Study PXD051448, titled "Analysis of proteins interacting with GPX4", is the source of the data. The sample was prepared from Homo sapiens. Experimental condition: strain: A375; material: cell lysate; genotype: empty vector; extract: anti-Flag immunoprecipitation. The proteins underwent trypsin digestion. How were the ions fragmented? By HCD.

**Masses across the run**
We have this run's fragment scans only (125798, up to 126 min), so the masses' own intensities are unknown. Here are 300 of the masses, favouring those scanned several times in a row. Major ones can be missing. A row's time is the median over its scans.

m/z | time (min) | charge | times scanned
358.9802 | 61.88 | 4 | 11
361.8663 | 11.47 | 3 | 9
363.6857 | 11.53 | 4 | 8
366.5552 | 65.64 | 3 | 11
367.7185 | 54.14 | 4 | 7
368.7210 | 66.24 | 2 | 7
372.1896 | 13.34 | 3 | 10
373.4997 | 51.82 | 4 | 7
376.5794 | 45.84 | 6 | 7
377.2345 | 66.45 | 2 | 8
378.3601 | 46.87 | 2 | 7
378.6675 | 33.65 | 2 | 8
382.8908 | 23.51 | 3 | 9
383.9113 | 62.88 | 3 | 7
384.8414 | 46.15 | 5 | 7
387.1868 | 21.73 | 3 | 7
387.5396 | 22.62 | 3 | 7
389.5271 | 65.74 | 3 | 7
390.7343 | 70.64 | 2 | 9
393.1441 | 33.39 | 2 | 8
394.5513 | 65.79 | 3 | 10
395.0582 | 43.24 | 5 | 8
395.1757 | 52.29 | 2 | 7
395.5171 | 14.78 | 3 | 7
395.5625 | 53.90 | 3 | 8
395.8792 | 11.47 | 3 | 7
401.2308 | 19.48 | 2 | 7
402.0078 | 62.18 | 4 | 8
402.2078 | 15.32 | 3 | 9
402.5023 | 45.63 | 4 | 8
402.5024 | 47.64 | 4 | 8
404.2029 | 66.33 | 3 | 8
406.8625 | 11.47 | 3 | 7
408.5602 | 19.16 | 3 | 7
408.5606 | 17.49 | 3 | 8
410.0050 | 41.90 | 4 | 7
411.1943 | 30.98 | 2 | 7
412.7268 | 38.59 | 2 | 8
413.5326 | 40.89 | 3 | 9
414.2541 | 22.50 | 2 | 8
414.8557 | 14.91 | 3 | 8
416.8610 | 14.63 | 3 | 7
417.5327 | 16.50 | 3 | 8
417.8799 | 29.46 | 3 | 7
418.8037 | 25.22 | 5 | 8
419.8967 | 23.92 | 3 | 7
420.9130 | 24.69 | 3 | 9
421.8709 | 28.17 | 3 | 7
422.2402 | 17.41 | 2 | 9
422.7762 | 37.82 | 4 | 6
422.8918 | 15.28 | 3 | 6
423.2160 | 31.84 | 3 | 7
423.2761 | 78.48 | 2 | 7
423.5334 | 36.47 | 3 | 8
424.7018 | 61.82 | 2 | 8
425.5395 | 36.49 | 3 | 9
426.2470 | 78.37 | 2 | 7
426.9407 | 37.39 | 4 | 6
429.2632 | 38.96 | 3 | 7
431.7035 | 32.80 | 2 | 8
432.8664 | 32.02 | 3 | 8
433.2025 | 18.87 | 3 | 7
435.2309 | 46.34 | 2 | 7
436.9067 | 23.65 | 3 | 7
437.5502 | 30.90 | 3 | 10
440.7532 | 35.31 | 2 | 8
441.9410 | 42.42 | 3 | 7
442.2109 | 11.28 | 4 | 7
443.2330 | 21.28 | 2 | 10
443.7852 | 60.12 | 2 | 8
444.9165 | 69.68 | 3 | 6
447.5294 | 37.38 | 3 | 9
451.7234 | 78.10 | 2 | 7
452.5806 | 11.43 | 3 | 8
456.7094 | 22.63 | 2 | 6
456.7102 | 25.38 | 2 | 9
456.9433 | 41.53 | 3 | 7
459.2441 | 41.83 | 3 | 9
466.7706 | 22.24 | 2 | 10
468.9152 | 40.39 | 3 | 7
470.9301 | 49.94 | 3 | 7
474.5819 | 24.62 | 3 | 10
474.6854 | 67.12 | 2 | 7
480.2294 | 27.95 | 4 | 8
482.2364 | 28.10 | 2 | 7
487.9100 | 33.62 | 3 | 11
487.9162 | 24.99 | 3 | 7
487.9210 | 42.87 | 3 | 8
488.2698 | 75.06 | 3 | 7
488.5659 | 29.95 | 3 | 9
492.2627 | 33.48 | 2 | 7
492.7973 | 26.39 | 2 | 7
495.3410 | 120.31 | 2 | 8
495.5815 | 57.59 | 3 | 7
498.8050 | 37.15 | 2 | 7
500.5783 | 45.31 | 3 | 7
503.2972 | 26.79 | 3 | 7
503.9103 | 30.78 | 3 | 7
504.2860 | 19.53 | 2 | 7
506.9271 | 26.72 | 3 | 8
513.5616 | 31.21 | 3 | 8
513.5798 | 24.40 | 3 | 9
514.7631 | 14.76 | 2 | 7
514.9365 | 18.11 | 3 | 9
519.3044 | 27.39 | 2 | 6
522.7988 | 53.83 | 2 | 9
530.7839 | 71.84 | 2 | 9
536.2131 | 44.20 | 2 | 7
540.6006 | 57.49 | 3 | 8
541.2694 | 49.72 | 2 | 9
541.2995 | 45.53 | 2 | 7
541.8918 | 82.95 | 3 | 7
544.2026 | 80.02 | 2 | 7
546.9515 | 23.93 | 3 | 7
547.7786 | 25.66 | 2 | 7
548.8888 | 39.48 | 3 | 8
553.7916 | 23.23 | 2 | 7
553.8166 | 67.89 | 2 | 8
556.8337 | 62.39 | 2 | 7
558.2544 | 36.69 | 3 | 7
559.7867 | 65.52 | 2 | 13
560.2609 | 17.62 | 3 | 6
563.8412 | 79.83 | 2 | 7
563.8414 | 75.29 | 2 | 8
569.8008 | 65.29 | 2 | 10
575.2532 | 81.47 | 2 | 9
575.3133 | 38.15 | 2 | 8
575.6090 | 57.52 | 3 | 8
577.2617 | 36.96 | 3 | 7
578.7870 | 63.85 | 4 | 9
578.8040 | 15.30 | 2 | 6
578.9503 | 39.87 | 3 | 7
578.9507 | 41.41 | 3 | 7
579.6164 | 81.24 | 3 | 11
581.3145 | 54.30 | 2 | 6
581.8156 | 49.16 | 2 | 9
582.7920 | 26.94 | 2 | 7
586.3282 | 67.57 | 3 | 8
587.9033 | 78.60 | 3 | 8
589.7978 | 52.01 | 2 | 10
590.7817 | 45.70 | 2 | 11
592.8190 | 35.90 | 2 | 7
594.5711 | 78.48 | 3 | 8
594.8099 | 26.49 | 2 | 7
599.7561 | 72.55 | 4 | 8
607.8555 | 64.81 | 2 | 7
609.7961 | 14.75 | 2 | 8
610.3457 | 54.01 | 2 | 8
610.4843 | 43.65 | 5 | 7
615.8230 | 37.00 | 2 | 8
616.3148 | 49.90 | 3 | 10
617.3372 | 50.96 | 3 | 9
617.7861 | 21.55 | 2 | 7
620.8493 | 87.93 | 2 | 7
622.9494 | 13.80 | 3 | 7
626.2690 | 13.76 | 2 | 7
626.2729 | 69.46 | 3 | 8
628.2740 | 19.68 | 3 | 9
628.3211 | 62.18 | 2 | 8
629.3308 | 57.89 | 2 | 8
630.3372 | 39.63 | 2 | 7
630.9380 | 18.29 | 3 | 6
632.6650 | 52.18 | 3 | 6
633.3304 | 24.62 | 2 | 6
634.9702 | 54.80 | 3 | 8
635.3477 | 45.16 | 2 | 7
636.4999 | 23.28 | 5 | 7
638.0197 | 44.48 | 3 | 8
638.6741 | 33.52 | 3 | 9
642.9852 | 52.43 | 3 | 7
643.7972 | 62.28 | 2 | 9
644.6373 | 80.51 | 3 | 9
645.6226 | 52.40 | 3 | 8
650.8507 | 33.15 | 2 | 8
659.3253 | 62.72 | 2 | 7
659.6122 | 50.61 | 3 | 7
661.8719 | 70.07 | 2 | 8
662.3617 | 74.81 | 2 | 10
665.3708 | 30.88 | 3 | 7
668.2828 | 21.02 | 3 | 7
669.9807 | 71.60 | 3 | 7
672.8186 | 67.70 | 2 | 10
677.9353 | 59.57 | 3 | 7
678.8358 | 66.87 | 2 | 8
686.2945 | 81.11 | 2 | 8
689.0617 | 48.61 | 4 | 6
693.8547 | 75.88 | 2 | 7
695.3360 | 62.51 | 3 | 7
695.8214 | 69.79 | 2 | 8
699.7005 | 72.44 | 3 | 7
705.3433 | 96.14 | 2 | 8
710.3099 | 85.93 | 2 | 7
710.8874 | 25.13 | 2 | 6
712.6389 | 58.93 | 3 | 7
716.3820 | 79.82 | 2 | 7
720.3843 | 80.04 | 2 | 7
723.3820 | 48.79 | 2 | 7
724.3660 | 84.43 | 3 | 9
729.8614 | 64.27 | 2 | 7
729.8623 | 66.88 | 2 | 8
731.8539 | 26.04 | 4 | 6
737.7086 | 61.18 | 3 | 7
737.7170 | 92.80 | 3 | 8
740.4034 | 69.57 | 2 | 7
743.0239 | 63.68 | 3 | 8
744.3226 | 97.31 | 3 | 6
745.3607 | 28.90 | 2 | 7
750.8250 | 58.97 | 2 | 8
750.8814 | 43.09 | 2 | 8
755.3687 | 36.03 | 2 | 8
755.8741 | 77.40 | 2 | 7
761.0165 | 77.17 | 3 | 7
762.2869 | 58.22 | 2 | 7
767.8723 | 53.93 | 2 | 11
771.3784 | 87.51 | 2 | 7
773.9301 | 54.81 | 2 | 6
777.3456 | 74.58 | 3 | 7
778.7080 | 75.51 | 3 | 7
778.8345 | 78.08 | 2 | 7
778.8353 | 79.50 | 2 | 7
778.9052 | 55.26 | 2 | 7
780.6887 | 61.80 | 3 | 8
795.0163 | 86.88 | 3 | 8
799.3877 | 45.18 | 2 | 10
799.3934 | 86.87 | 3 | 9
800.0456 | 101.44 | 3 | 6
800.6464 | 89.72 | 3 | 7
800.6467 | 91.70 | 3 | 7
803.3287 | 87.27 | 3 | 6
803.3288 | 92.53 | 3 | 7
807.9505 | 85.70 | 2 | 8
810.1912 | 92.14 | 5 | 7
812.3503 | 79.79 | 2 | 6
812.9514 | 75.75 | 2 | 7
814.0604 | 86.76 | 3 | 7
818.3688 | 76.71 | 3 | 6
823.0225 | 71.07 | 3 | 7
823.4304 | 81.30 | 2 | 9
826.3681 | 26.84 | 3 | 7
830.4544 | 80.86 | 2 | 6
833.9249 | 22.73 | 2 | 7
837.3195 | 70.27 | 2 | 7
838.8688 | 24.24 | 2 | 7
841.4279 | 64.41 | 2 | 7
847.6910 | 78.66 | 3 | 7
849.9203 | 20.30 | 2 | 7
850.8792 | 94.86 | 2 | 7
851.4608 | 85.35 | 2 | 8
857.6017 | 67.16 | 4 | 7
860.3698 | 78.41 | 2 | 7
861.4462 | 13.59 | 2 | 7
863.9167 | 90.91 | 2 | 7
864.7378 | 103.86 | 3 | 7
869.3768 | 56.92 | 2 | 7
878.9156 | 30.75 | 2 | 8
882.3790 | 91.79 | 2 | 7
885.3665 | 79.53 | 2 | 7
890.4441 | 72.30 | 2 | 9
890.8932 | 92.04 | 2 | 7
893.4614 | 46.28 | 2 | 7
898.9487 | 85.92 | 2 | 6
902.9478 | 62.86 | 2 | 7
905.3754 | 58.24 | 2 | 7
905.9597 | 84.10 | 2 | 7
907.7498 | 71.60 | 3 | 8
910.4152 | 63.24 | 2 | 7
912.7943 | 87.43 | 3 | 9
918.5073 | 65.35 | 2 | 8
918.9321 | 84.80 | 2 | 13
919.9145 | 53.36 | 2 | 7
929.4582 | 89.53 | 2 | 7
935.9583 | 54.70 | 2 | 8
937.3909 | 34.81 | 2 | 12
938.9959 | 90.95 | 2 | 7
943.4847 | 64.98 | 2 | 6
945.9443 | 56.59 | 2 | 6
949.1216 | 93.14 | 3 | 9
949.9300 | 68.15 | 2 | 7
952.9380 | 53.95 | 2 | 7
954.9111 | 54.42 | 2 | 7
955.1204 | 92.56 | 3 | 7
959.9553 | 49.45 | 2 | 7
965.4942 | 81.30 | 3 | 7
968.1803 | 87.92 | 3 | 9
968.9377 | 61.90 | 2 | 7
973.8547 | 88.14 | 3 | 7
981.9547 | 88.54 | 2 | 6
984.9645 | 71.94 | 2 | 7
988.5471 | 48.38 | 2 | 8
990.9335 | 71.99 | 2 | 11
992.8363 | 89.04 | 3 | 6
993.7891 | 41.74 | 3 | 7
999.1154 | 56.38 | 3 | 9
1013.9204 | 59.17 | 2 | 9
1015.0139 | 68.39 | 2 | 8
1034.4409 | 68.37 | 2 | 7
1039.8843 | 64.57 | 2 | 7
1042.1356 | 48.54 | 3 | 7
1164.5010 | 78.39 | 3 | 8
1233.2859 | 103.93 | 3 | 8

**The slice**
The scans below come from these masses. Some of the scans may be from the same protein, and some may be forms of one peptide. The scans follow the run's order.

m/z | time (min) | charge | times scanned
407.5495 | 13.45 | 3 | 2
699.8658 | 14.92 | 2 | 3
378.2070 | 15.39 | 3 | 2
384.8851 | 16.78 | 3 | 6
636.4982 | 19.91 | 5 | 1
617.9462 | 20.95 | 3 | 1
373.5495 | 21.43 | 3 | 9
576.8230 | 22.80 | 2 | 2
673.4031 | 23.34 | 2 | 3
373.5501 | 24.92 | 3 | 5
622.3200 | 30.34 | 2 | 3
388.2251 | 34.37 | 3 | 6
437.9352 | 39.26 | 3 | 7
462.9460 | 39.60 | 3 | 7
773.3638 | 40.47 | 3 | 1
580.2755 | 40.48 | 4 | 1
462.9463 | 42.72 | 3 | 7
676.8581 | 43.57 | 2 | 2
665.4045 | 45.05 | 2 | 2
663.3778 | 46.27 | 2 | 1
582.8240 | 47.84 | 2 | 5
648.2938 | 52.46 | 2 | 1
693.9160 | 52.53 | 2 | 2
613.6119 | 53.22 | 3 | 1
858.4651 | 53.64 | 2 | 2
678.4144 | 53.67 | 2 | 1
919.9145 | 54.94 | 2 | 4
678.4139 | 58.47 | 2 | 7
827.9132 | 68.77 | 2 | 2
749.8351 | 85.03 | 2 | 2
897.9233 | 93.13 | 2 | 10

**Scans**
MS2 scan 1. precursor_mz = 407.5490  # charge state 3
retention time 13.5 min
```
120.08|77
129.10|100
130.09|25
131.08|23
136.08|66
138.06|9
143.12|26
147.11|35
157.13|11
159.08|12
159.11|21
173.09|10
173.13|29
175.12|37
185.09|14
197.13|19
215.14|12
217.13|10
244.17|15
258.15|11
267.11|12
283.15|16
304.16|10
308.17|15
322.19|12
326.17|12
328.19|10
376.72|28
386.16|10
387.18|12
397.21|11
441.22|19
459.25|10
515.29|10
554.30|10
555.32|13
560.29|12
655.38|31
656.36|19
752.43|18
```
Marked peaks:
147.11	y1 +K
244.17	y2 +P
655.38	y6
328.19	y6++
752.43	y7 +P
376.72	y7++
159.08	b2 +GT
129.10	y1-H2O
130.09	y1-NH3
131.08	a2
120.08	immonium F
136.08	immonium Y
Peptide: GTYFPPGKEPK
Match probability: 99%
Protein: Probable ATP-dependent RNA helicase DDX46 (DDX46, Q7L014)

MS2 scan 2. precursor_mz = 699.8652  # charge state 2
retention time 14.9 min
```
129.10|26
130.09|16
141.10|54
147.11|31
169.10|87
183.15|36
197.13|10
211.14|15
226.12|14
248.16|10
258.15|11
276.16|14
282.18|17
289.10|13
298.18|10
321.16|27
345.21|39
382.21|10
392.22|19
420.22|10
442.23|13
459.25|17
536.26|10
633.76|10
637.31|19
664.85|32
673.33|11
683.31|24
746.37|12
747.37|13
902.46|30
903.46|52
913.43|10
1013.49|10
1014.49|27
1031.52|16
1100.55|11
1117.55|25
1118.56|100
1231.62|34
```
Marked peaks:
147.11	y1 +K
248.16	y2 +T
345.21	y3 +P
459.25	y4 +N
746.37	y7 +DTA
902.46	y9 +GV
1117.55	y11 +SQ
169.10	b2 +AP
282.18	b3 +I
129.10	y1-H2O
130.09	y1-NH3
442.23	y4-NH3
1013.49	y10-NH3
141.10	a2
298.18	PIS internal
Peptide: APISQGVDTANPTK
Match probability: 99%

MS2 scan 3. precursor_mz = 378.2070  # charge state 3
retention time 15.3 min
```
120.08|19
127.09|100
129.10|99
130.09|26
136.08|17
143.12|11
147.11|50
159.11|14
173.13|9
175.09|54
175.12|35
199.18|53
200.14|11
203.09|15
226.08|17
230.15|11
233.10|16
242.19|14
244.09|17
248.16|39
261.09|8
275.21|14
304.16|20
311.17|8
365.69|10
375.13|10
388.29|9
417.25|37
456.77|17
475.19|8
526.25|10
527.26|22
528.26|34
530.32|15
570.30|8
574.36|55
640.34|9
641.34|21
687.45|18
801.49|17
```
Marked peaks:
147.11	y1 +K
275.21	y2 +K
388.29	y3 +L
574.36	y5 +GE
687.45	y6 +I
801.49	y7 +N
203.09	b2 +AM
129.10	y1-H2O
130.09	y1-NH3
456.77	y8-H2O++
175.09	a2
375.13	MEN internal
Peptide: AMENIGELKK
Match probability: 99%
Protein: Probable ATP-dependent RNA helicase DDX46 (DDX46, Q7L014)

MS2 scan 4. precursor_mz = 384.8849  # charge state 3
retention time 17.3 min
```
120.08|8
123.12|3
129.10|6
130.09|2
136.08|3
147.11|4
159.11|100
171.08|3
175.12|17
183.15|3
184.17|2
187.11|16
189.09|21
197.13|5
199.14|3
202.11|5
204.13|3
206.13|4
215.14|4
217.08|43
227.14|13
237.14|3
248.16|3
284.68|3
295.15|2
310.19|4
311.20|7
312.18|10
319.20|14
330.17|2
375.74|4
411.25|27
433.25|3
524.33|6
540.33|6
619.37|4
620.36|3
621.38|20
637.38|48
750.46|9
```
Marked peaks:
175.12	y1 +R
312.18	y2 +H
411.25	y3 +V
206.13	y3++
524.33	y4 +I
637.38	y5 +P(+15.99)
319.20	y5++
750.46	y6 +L
375.74	y6++
187.11	b2 +SV
295.15	y2-NH3
620.36	y5-NH3
159.11	a2
189.09	SE-CO internal
199.14	LP(+15.99)-CO internal
217.08	SE internal
227.14	LP(+15.99) internal
237.14	VH internal
330.17	SEL internal
Peptide: SVSELP(+15.99)IVHR
Match probability: 75%

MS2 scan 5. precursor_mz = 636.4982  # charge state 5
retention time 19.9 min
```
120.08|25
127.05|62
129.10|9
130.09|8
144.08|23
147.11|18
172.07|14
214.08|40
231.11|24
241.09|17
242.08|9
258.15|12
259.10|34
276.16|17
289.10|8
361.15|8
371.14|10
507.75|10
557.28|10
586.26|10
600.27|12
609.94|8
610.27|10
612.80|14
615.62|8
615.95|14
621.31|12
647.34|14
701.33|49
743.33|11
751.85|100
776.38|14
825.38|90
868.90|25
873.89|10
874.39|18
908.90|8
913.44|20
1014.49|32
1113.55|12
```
Marked peaks: -
Peptide: unknown

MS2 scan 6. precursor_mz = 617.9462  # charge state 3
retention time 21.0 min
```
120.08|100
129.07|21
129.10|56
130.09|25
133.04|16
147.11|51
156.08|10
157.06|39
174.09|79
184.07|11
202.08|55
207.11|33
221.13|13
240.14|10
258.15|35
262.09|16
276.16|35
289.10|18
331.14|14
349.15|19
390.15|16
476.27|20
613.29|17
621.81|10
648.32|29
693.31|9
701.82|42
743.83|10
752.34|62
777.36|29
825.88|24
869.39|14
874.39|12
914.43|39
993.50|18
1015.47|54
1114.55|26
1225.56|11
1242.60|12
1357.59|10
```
Marked peaks:
147.11	y1 +K
276.16	y2 +E
476.27	y4 +TV
648.32	y6 +GD
777.36	y7 +E
914.43	y8 +H
1015.47	y9 +T
1114.55	y10 +V
1242.60	y11 +Q
621.81	y11++
701.82	y12++ +C(+57.02)
752.34	y13++ +T
825.88	y14++ +F
869.39	y15++ +S
202.08	b2 +NS
349.15	b3 +F
129.10	y1-H2O
130.09	y1-NH3
258.15	y2-H2O
613.29	y11-NH3++
693.31	y12-NH3++
743.83	y13-NH3++
184.07	b2-H2O
331.14	b3-H2O
174.09	a2
262.09	TC(+57.02) internal
289.10	C(+57.02)Q internal
390.15	TC(+57.02)Q internal
120.08	immonium F
133.04	immonium C(cam)
Peptide: NSFTC(+57.02)QVTHEGDTVEK
Match probability: 99%

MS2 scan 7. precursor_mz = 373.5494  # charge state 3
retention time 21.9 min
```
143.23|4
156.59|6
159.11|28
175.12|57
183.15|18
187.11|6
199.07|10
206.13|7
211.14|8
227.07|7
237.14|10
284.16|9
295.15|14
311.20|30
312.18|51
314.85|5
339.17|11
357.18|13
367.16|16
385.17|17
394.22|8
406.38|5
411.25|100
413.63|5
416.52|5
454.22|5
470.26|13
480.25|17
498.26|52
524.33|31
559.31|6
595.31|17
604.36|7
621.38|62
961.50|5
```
Marked peaks:
175.12	y1 +R
312.18	y2 +H
156.59	y2++
411.25	y3 +V
206.13	y3++
524.33	y4 +I
621.38	y5 +P
311.20	y5++
187.11	b2 +SV
385.17	b4 +S(-18.01)E
498.26	b5 +L
595.31	b6 +P
295.15	y2-NH3
394.22	y3-NH3
367.16	b4-H2O
480.25	b5-H2O
159.11	a2
357.18	a4
470.26	a5
183.15	LP-CO internal
199.07	S(-18.01)E internal
211.14	LP internal
237.14	VH internal
Peptide: SVS(-18.01)ELPIVHR
Match probability: 65%
Next best: SVSE(-18.01)LPIVHR (15%); S(-18.01)VSELPIVHR (5%)

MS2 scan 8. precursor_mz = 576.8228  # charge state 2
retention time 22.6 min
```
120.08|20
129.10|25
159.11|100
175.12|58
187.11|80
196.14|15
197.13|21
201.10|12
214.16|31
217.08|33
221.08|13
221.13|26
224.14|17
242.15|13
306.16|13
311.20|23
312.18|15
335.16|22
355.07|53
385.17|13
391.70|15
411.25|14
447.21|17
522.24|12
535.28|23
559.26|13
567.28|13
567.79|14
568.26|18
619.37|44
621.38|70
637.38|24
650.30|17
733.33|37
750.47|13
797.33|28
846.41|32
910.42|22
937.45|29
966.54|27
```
Marked peaks:
175.12	y1 +R
312.18	y2 +H
411.25	y3 +V
637.38	y5 +P(+15.99)I
750.47	y6 +L
966.54	y8 +SE
187.11	b2 +SV
385.17	b4-H2O
159.11	a2
Peptide: SVSELP(+15.99)IVHR
Match probability: 35%

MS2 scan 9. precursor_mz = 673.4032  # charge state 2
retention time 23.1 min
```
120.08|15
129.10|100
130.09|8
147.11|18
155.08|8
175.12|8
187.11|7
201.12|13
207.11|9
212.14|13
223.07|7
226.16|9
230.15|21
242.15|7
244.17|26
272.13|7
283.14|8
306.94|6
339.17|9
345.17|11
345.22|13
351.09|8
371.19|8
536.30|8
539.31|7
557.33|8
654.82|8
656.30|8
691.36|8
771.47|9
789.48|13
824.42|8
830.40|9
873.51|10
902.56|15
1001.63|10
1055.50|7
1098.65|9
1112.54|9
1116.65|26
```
Marked peaks: -
Peptide: unknown

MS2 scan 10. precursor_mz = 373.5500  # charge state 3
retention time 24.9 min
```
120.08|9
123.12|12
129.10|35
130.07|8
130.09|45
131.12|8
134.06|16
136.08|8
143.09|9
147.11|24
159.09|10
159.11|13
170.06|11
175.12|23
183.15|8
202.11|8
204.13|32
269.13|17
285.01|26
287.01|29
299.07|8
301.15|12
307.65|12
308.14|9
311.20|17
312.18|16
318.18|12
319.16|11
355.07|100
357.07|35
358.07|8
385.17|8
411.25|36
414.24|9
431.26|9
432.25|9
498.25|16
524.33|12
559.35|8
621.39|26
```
Marked peaks:
175.12	y1 +R
312.18	y2 +H
411.25	y3 +V
524.33	y4 +I
621.39	y5 +P
311.20	y5++
385.17	b4
498.25	b5 +L
Peptide: S(-18.01)VSELPIVHR
Match probability: 40%
Next best: SVS(-18.01)ELPIVHR (40%); SVSE(-18.01)LPIVHR (10%)

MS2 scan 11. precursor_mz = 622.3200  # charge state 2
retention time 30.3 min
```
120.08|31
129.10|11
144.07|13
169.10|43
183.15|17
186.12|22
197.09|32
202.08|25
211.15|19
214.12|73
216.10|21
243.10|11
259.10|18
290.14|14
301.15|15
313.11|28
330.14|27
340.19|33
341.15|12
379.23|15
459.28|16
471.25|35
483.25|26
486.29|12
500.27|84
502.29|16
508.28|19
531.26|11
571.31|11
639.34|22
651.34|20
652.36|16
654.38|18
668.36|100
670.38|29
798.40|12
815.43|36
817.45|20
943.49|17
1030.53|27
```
Marked peaks: -
Peptide: none found

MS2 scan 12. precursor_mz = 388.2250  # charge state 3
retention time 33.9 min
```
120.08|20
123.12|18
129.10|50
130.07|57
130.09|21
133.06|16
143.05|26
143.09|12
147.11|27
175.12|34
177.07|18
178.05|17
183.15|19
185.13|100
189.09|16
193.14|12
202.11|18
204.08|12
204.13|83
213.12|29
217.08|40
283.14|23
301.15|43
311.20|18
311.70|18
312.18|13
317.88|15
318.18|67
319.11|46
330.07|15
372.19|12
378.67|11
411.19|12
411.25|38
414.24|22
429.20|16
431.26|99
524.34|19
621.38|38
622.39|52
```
Marked peaks:
175.12	y1 +R
312.18	y2 +H
411.25	y3 +V
524.34	y4 +I
621.38	y5 +P
311.20	y5++
213.12	b2 +(+26.02)-SV
429.20	b4 +SE
411.19	b4-H2O
185.13	a2
Peptide: (+26.02)-SVSELPIVHR
Match probability: 75%

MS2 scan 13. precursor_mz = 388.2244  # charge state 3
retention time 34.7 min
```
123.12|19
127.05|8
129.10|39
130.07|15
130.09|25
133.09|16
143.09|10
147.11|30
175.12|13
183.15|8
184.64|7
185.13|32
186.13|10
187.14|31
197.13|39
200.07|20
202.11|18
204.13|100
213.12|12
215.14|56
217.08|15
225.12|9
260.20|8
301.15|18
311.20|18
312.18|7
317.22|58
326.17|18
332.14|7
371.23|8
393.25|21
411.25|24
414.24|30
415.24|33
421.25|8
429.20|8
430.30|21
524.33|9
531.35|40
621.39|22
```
Marked peaks:
175.12	y1 +R
312.18	y2 +H
411.25	y3 +V
524.33	y4 +I
621.39	y5 +P
311.20	y5++
213.12	b2 +(+26.02)-SV
429.20	b4 +SE
185.13	a2
Peptide: (+26.02)-SVSELPIVHR
Match probability: 75%

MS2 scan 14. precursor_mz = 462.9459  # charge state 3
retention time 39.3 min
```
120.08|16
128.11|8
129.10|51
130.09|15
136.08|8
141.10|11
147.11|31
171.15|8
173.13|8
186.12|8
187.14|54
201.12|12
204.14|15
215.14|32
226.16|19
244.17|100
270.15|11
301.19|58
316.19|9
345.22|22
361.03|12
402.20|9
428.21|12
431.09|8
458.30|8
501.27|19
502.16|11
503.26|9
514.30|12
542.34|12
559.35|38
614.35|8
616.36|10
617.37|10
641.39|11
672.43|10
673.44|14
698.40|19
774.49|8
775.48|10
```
Marked peaks:
147.11	y1 +K
244.17	y2 +P
345.22	y3 +T
458.30	y4 +L
559.35	y5 +T
672.43	y6 +I
402.20	b3 +(+57.02)-TKD
501.27	b4 +V
614.35	b5 +L
129.10	y1-H2O
130.09	y1-NH3
226.16	y2-H2O
270.15	b2-NH3
316.19	TIT internal
Peptide: (+57.02)-TKDVLTITLTPK
Match probability: 65%
Next best: TK(+57.02)DVLTITLTPK (5%)

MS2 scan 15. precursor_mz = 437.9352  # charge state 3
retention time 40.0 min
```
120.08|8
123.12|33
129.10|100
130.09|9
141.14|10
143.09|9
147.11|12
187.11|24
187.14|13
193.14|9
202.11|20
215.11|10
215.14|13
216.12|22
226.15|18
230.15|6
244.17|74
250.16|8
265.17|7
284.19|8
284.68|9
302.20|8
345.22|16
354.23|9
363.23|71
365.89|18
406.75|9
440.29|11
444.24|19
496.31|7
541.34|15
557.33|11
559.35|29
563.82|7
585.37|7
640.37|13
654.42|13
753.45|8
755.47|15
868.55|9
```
Marked peaks:
147.11	y1 +K
244.17	y2 +P
541.34	y5 +T(-18.01)LT
654.42	y6 +I
755.47	y7 +T
868.55	y8 +L
230.15	b2 +TK
444.24	b4 +DV
557.33	b5 +L
129.10	y1-H2O
130.09	y1-NH3
226.15	y2-H2O
440.29	y4-H2O
640.37	b6-H2O
753.45	b7-H2O
Peptide: TKDVLTIT(-18.01)LTPK
Match probability: 35%
Next best: TKDVLT(-18.01)ITLTPK (30%); TKDVLTITLT(-18.01)PK (15%)

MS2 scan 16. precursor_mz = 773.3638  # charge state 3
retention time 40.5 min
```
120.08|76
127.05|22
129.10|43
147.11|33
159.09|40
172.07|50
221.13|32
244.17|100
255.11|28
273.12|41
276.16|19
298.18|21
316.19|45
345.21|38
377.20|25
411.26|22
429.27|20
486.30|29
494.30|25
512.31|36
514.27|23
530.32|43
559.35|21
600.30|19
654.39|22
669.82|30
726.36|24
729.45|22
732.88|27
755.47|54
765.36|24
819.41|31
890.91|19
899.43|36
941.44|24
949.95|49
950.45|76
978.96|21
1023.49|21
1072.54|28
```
Marked peaks:
147.11	y1 +K
276.16	y2 +E
377.20	y3 +T
514.27	y4 +H
765.36	y6 +NH
1072.54	y9 +GLH
669.82	y11++ +HE
726.36	y12++ +L
819.41	y14++ +SV
899.43	y15++ +C(+57.02)
949.95	y16++ +T
1023.49	y17++ +F
172.07	b2 +GN
273.12	b3 +T
129.10	y1-H2O
890.91	y15-NH3++
941.44	y16-NH3++
255.11	b3-H2O
120.08	immonium F
950.45	y16++ 13C
Peptide: GNTFTC(+57.02)SVLHEGLHNHHTEK
Match probability: 99%

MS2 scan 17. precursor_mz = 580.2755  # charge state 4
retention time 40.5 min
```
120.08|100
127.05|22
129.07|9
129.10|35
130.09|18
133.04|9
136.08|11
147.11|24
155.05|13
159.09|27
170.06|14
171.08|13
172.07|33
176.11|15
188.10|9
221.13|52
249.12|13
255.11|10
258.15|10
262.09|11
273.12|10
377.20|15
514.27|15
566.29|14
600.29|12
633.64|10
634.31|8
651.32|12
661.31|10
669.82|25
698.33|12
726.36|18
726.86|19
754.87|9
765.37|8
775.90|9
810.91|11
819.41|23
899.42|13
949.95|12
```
The same neutral mass as scan 16, at another charge and at about the same time. Shared peaks include that scan's y3, y4, y6, y11++, y12++, y14++, y15++ and y16++.
Marked peaks:
147.11	y1 +K
377.20	y3 +TE
514.27	y4 +H
651.32	y5 +H
765.37	y6 +N
669.82	y11++
726.36	y12++ +L
775.90	y13++ +V
819.41	y14++ +S
899.42	y15++ +C(+57.02)
949.95	y16++ +T
633.64	y16+++
172.07	b2 +GN
273.12	b3 +T
129.10	y1-H2O
130.09	y1-NH3
258.15	y2-H2O
249.12	y4-NH3++
634.31	y5-NH3
661.31	y11-NH3++
810.91	y14-NH3++
155.05	b2-NH3
255.11	b3-H2O
262.09	TC(+57.02) internal
120.08	immonium F
133.04	immonium C(cam)
726.86	y12++ 13C
Peptide: GNTFTC(+57.02)SVLHEGLHNHHTEK
Match probability: 99%

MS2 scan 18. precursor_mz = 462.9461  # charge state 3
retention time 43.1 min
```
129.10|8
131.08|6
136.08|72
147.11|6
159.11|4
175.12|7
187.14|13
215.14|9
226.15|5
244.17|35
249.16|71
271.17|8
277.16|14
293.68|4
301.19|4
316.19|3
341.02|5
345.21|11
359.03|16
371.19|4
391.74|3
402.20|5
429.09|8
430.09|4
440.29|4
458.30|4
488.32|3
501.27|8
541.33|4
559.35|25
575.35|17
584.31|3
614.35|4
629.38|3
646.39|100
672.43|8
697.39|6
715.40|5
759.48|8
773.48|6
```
Marked peaks:
147.11	y1 +K
244.17	y2 +P
345.21	y3 +T
458.30	y4 +L
559.35	y5 +T
672.43	y6 +I
773.48	y7 +T
402.20	b3 +(+57.02)-TKD
501.27	b4 +V
614.35	b5 +L
715.40	b6 +T
129.10	y1-H2O
226.15	y2-H2O
440.29	y4-H2O
541.33	y5-H2O
271.17	y5-H2O++
697.39	b6-H2O
131.08	a1
316.19	TIT internal
Peptide: (+57.02)-TKDVLTITLTPK
Match probability: 60%
Next best: TK(+57.02)DVLTITLTPK (5%); TKD(+57.02)VLTITLTPK (5%)

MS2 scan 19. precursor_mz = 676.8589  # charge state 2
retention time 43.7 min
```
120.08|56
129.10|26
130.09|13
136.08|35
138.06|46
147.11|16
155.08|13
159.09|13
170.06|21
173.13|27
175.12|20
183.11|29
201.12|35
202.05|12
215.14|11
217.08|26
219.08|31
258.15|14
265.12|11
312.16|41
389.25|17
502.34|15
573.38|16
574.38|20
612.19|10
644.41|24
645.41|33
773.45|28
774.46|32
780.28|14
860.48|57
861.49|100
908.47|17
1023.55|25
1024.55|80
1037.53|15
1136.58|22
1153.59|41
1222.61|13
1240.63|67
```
Marked peaks:
175.12	y1 +R
389.25	y3 +TI
502.34	y4 +I
573.38	y5 +A
644.41	y6 +A
773.45	y7 +E
860.48	y8 +S
1023.55	y9 +Y
201.12	b2 +IS
1222.61	y11-NH3
183.11	b2-H2O
312.16	b3-H2O
173.13	a2
136.08	immonium Y
Peptide: ISEYSEAAITIR
Match probability: 99%
Protein: Probable ATP-dependent RNA helicase DDX46 (DDX46, Q7L014)

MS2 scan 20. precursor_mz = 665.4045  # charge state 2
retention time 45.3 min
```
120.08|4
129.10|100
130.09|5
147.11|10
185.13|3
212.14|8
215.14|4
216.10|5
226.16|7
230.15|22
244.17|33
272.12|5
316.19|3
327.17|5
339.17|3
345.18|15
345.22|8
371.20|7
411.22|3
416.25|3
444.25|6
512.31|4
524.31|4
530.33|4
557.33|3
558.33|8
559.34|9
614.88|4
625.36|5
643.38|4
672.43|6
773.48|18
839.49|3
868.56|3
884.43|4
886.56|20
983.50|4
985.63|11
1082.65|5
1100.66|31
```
Marked peaks:
147.11	y1 +K
244.17	y2 +P
345.22	y3 +T
559.34	y5 +TL
672.43	y6 +I
773.48	y7 +T
886.56	y8 +L
985.63	y9 +V
1100.66	y10 +D
614.88	y11++ +K
230.15	b2 +TK
345.18	b3 +D
444.25	b4 +V
557.33	b5 +L
129.10	y1-H2O
130.09	y1-NH3
226.16	y2-H2O
868.56	y8-H2O
1082.65	y10-H2O
212.14	b2-H2O
327.17	b3-H2O
416.25	a4
215.14	LT internal
316.19	TIT internal
Peptide: TKDVLTITLTPK
Match probability: 99%

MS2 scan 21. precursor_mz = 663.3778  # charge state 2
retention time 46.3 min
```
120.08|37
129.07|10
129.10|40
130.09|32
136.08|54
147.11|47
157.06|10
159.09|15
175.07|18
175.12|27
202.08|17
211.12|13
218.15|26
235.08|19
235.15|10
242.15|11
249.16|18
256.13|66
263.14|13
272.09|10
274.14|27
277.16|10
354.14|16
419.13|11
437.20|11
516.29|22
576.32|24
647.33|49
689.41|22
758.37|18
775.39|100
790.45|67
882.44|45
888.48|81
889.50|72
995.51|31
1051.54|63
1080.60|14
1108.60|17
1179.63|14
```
Marked peaks:
147.11	y1 +K
218.15	y2 +A
882.44	b7
995.51	b8 +L
1108.60	b9 +L
1179.63	b10 +A
129.10	y1-H2O
130.09	y1-NH3
1080.60	y9-H2O
211.12	b2-NH3
Peptide: ARPELEE(+57.02)LLAK
Match probability: 30%
Next best: ARPELE(+57.02)ELLAK (25%); ARPE(+57.02)LEELLAK (20%)
Protein: Large ribosomal subunit protein mL48 (MRPL48, Q96GC5), if the peptide is right

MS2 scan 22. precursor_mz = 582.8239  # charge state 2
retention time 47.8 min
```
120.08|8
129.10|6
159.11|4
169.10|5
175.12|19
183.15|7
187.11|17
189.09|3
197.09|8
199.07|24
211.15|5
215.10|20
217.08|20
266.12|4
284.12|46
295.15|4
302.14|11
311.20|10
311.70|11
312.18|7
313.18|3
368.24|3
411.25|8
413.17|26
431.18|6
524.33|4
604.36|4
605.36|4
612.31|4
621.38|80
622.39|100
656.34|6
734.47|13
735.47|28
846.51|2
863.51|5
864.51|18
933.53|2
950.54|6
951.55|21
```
Marked peaks:
175.12	y1 +R
312.18	y2 +H
411.25	y3 +V
524.33	y4 +I
621.38	y5 +P
311.20	y5++
734.47	y6 +L
863.51	y7 +E
950.54	y8 +S
215.10	b2 +(+27.99)-SV
302.14	b3 +S
431.18	b4 +E
295.15	y2-NH3
604.36	y5-NH3
197.09	b2-H2O
284.12	b3-H2O
413.17	b4-H2O
187.11	a2
183.15	LP-CO internal
189.09	SE-CO internal
199.07	SE-H2O internal
211.15	LP internal
217.08	SE internal
Peptide: (+27.99)-SVSELPIVHR
Match probability: 90%

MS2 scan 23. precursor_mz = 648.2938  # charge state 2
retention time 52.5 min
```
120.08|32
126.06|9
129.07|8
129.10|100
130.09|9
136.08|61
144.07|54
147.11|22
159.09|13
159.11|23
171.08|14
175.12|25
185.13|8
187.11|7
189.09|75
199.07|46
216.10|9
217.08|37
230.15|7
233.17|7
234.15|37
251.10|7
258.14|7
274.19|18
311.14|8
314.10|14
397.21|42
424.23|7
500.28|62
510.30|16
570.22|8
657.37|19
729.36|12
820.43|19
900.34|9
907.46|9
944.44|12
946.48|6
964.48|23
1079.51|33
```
Marked peaks:
147.11	y1 +K
234.15	y2 +S
397.21	y3 +Y
510.30	y4 +L
657.37	y5 +F
820.43	y6 +Y
907.46	y7 +S
964.48	y8 +G
1079.51	y9 +D
217.08	b2 +DT
129.10	y1-H2O
130.09	y1-NH3
946.48	y8-H2O
199.07	b2-H2O
314.10	b3-H2O
189.09	a2
251.10	SY internal
311.14	YF internal
424.23	YFL internal
120.08	immonium F
136.08	immonium Y
Peptide: DTDGSYFLYSK
Match probability: 99%

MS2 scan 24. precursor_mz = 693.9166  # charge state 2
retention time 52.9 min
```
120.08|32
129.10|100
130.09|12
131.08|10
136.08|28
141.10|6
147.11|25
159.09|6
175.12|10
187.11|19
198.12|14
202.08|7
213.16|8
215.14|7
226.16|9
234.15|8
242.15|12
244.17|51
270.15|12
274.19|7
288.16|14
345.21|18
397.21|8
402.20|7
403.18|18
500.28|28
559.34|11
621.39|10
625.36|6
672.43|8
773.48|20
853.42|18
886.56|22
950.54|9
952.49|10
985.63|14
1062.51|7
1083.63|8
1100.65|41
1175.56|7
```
Against scan 20, this peptide measures about 57.02 Da heavier. Shared peaks include that scan's y2, y3, y5, y6, y7, y8, y9 and y10. Moved by the same mass: scan 20's b3 to 402.20.
Marked peaks:
147.11	y1 +K
244.17	y2 +P
345.21	y3 +T
559.34	y5 +TL
672.43	y6 +I
773.48	y7 +T
886.56	y8 +L
985.63	y9 +V
1100.65	y10 +D
402.20	b3 +(+57.02)-TKD
129.10	y1-H2O
130.09	y1-NH3
226.16	y2-H2O
1083.63	y10-NH3
270.15	b2-NH3
131.08	a1
Peptide: (+57.02)-TKDVLTITLTPK
Match probability: 70%

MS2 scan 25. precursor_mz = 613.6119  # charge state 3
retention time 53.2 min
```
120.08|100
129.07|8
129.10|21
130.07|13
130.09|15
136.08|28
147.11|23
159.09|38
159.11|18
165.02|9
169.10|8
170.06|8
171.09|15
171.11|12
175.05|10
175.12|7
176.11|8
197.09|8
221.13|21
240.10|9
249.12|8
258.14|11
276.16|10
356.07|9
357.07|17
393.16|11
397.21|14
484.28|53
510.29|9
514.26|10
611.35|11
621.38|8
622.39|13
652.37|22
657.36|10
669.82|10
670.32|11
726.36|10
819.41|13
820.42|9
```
Relative to scan 23, this peptide measures about 543.24 Da heavier. Recurring here: that scan's y1, y4, y5 and y6.
Marked peaks:
147.11	y1 +K
510.29	y4 +LYS
657.36	y5 +F
820.42	y6 +Y
397.21	b4
129.10	y1-H2O
130.09	y1-NH3
171.11	a2
120.08	immonium F
136.08	immonium Y
Peptide: TPPTM(+15.99)DTDGSYFLYSK
Match probability: 70%
Next best: TP(+15.99)PTMDTDGSYFLYSK (15%); TPP(+15.99)TMDTDGSYFLYSK (5%)

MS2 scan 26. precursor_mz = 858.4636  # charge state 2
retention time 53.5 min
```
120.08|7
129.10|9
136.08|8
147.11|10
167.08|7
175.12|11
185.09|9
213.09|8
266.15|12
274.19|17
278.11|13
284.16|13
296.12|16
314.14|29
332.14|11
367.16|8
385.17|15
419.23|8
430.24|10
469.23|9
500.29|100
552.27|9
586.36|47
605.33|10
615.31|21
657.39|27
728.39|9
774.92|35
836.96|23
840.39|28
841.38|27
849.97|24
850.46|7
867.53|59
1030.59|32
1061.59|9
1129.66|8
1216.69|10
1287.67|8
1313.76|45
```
Marked peaks:
147.11	y1 +K
586.36	y6
657.39	y7 +A
867.53	y9 +PL
1030.59	y10 +Y
1129.66	y11 +V
1216.69	y12 +S
1313.76	y13 +P
332.14	b3 +ETT
129.10	y1-H2O
213.09	b2-H2O
314.14	b3-H2O
385.17	b4-H2O
167.08	PS-H2O internal
185.09	PS internal
266.15	PSV-H2O internal
284.16	PSV internal
136.08	immonium Y
Peptide: ETTAPSVYPLAPGTALK
Match probability: 99%

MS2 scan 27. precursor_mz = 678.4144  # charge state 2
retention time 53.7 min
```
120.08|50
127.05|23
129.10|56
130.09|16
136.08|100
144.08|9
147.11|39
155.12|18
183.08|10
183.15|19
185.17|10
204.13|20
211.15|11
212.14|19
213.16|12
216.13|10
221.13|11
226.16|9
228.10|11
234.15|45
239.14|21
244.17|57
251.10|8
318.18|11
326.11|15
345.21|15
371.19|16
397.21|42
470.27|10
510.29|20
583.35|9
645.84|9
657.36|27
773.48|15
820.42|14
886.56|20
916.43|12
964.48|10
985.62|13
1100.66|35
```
Compared with scan 20, the neutral mass is about 26.02 Da heavier. Shared peaks include that scan's y1, y2, y3, y7, y8, y9 and y10. Moved by the same mass: that scan's b3 to 371.19, b4 to 470.27, b5 to 583.35.
Marked peaks:
147.11	y1 +K
244.17	y2 +P
345.21	y3 +T
773.48	y7
886.56	y8 +L
985.62	y9 +V
1100.66	y10 +D
371.19	b3 +(+26.02)-TKD
470.27	b4 +V
583.35	b5 +L
129.10	y1-H2O
130.09	y1-NH3
226.16	y2-H2O
239.14	b2-NH3
Peptide: (+26.02)-TKDVLTITLTPK
Match probability: 90%

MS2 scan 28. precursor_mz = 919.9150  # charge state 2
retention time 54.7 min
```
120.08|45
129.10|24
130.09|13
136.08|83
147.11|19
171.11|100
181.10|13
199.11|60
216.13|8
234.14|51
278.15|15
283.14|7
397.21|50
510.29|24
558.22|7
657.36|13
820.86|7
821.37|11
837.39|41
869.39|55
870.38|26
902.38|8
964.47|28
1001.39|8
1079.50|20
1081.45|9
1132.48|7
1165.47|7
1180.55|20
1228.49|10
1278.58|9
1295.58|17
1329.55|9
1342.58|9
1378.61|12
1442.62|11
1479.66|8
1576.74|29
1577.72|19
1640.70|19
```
Against scan 23, this peptide measures about 543.24 Da heavier. Shared peaks include scan 23's y1, y2, y4, y5, y8 and y9.
Marked peaks:
147.11	y1 +K
234.14	y2 +S
510.29	y4 +LY
657.36	y5 +F
964.47	y8 +GSY
1079.50	y9 +D
1180.55	y10 +T
1295.58	y11 +D
1640.70	y14 +PTM(+15.99)
820.86	y14++
869.39	y15++ +P
199.11	b2 +TP
397.21	b4 +PT
1329.55	b12
1442.62	b13 +L
129.10	y1-H2O
130.09	y1-NH3
216.13	y2-H2O
1278.58	y11-NH3
1479.66	y13-CH4SO
837.39	y15-CH4SO++
181.10	b2-H2O
278.15	b3-H2O
1001.39	b10-H2O
171.11	a2
558.22	PPTM(+15.99)D internal
120.08	immonium F
136.08	immonium Y
Peptide: TPPTM(+15.99)DTDGSYFLYSK
Match probability: 99%

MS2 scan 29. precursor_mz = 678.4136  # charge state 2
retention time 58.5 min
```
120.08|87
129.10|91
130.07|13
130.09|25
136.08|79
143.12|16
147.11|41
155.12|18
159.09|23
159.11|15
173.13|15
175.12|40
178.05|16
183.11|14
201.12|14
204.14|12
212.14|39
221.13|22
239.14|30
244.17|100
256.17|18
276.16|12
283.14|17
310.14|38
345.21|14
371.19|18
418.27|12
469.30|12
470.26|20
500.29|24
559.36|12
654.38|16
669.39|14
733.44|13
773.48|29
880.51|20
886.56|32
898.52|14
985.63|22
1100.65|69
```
Same precursor as scan 27, but 5 min later. The peaks in common include scan 27's b4, y1, y2, y3, y7, y8, y9 and y10.
Marked peaks:
147.11	y1 +K
244.17	y2 +P
345.21	y3 +T
773.48	y7
886.56	y8 +L
985.63	y9 +V
1100.65	y10 +D
256.17	b2 +(+26.02)-TK
371.19	b3 +D
470.26	b4 +V
898.52	b8
129.10	y1-H2O
130.09	y1-NH3
239.14	b2-NH3
Peptide: (+26.02)-TKDVLTITLTPK
Match probability: 85%

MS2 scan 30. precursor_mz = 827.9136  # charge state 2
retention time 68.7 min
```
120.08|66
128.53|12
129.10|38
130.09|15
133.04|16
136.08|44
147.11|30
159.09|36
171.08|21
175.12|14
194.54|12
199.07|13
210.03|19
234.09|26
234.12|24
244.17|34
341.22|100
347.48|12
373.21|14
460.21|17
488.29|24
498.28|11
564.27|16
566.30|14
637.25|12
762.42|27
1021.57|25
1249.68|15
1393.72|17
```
Marked peaks:
147.11	y1 +K
244.17	y2 +P
341.22	y3 +P
488.29	y4 +F
1021.57	y9
1249.68	y11 +EV
1393.72	y13 +GS
129.10	y1-H2O
130.09	y1-NH3
133.04	a1
234.09	a2
120.08	immonium F
Peptide: C(+57.02)TGSEVSSVFIFPPK
Match probability: 99%

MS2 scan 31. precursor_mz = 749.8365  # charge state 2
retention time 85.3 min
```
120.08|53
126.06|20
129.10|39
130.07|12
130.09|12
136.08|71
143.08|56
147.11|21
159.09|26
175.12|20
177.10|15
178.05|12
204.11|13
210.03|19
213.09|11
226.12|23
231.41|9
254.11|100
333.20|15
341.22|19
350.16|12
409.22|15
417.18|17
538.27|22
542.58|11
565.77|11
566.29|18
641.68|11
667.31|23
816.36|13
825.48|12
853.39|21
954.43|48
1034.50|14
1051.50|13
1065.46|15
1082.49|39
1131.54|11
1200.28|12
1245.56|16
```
Marked peaks:
175.12	y1 +R
409.22	y3 +FS
538.27	y4 +E
667.31	y5 +E
853.39	y6 +W
954.43	y7 +T
1082.49	y8 +Q
1245.56	y9 +Y
126.06	b1 +(+27.99)-P
254.11	b2 +Q
417.18	b3 +Y
226.12	a2
120.08	immonium F
136.08	immonium Y
159.09	immonium W
Peptide: (+27.99)-PQYQTWEEFSR
Match probability: 85%
Protein: Signal recognition particle 9 kDa protein (SRP9, P49458)

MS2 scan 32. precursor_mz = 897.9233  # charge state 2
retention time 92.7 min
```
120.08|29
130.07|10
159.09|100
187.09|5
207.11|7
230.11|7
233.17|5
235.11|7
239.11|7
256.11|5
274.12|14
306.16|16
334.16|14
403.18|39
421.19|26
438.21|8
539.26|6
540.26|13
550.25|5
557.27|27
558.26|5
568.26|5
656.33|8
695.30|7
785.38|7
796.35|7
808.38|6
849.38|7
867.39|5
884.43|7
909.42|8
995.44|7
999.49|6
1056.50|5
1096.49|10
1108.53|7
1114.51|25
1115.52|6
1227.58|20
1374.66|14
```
Marked peaks:
557.27	y5
656.33	y6 +V
785.38	y7 +E
999.49	y9 +DV
1114.51	y10 +D
1227.58	y11 +I
1374.66	y12 +F
235.11	b2 +FS
421.19	b3 +W
568.26	b4 +F
230.11	y2-H2O
539.26	y5-H2O
1096.49	y10-H2O
403.18	b3-H2O
550.25	b4-H2O
207.11	a2
540.26	a4
239.11	HT internal
256.11	SW-H2O internal
274.12	SW internal
306.16	WF-CO internal
334.16	WF internal
438.21	HTAQ internal
120.08	immonium F
159.09	immonium W
Peptide: FSWFIDDVEVHTAQT
Match probability: 99%

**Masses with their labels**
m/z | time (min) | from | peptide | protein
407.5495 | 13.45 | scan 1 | GTYFPPGKEPK | DDX46
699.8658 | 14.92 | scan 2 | APISQGVDTANPTK | -
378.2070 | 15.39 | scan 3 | AMENIGELKK | DDX46
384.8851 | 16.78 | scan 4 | SVSELP(+15.99)IVHR (uncertain) | -
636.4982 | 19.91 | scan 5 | unknown | -
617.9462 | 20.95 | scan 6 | NSFTC(+57.02)QVTHEGDTVEK | -
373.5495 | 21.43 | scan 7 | SVS(-18.01)ELPIVHR (site uncertain) | -
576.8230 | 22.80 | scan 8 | SVSELP(+15.99)IVHR (only a guess) | -
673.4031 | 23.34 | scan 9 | unknown | -
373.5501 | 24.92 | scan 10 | S(-18.01)VSELPIVHR (site uncertain) | -
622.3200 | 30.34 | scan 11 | unknown | -
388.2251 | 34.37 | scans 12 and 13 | (+26.02)-SVSELPIVHR (uncertain) | -
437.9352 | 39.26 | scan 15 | TKDVLTIT(-18.01)LTPK (only a guess) | -
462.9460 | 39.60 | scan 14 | (+57.02)-TKDVLTITLTPK (uncertain) | -
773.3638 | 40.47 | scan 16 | GNTFTC(+57.02)SVLHEGLHNHHTEK | -
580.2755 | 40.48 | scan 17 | GNTFTC(+57.02)SVLHEGLHNHHTEK | -
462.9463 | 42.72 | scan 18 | (+57.02)-TKDVLTITLTPK (uncertain) | -
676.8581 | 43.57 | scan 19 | ISEYSEAAITIR | DDX46
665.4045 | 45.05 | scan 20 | TKDVLTITLTPK | -
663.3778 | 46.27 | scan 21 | ARPELEE(+57.02)LLAK (only a guess) | MRPL48, if the peptide is right
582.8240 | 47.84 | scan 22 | (+27.99)-SVSELPIVHR | -
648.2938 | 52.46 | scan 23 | DTDGSYFLYSK | -
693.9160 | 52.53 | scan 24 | (+57.02)-TKDVLTITLTPK (uncertain) | -
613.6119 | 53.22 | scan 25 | TPPTM(+15.99)DTDGSYFLYSK (site uncertain) | -
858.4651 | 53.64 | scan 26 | ETTAPSVYPLAPGTALK | -
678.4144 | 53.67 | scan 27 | (+26.02)-TKDVLTITLTPK | -
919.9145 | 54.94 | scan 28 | TPPTM(+15.99)DTDGSYFLYSK | -
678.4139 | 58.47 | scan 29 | (+26.02)-TKDVLTITLTPK | -
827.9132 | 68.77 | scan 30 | C(+57.02)TGSEVSSVFIFPPK | -
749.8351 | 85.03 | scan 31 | (+27.99)-PQYQTWEEFSR | SRP9
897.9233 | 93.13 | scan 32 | FSWFIDDVEVHTAQT | -

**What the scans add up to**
- Scans 1, 3 and 19: 3 peptides of Probable ATP-dependent RNA helicase DDX46 (DDX46, Q7L014). These scans cover residues 178-187 and 958-980 of its 1031 residues.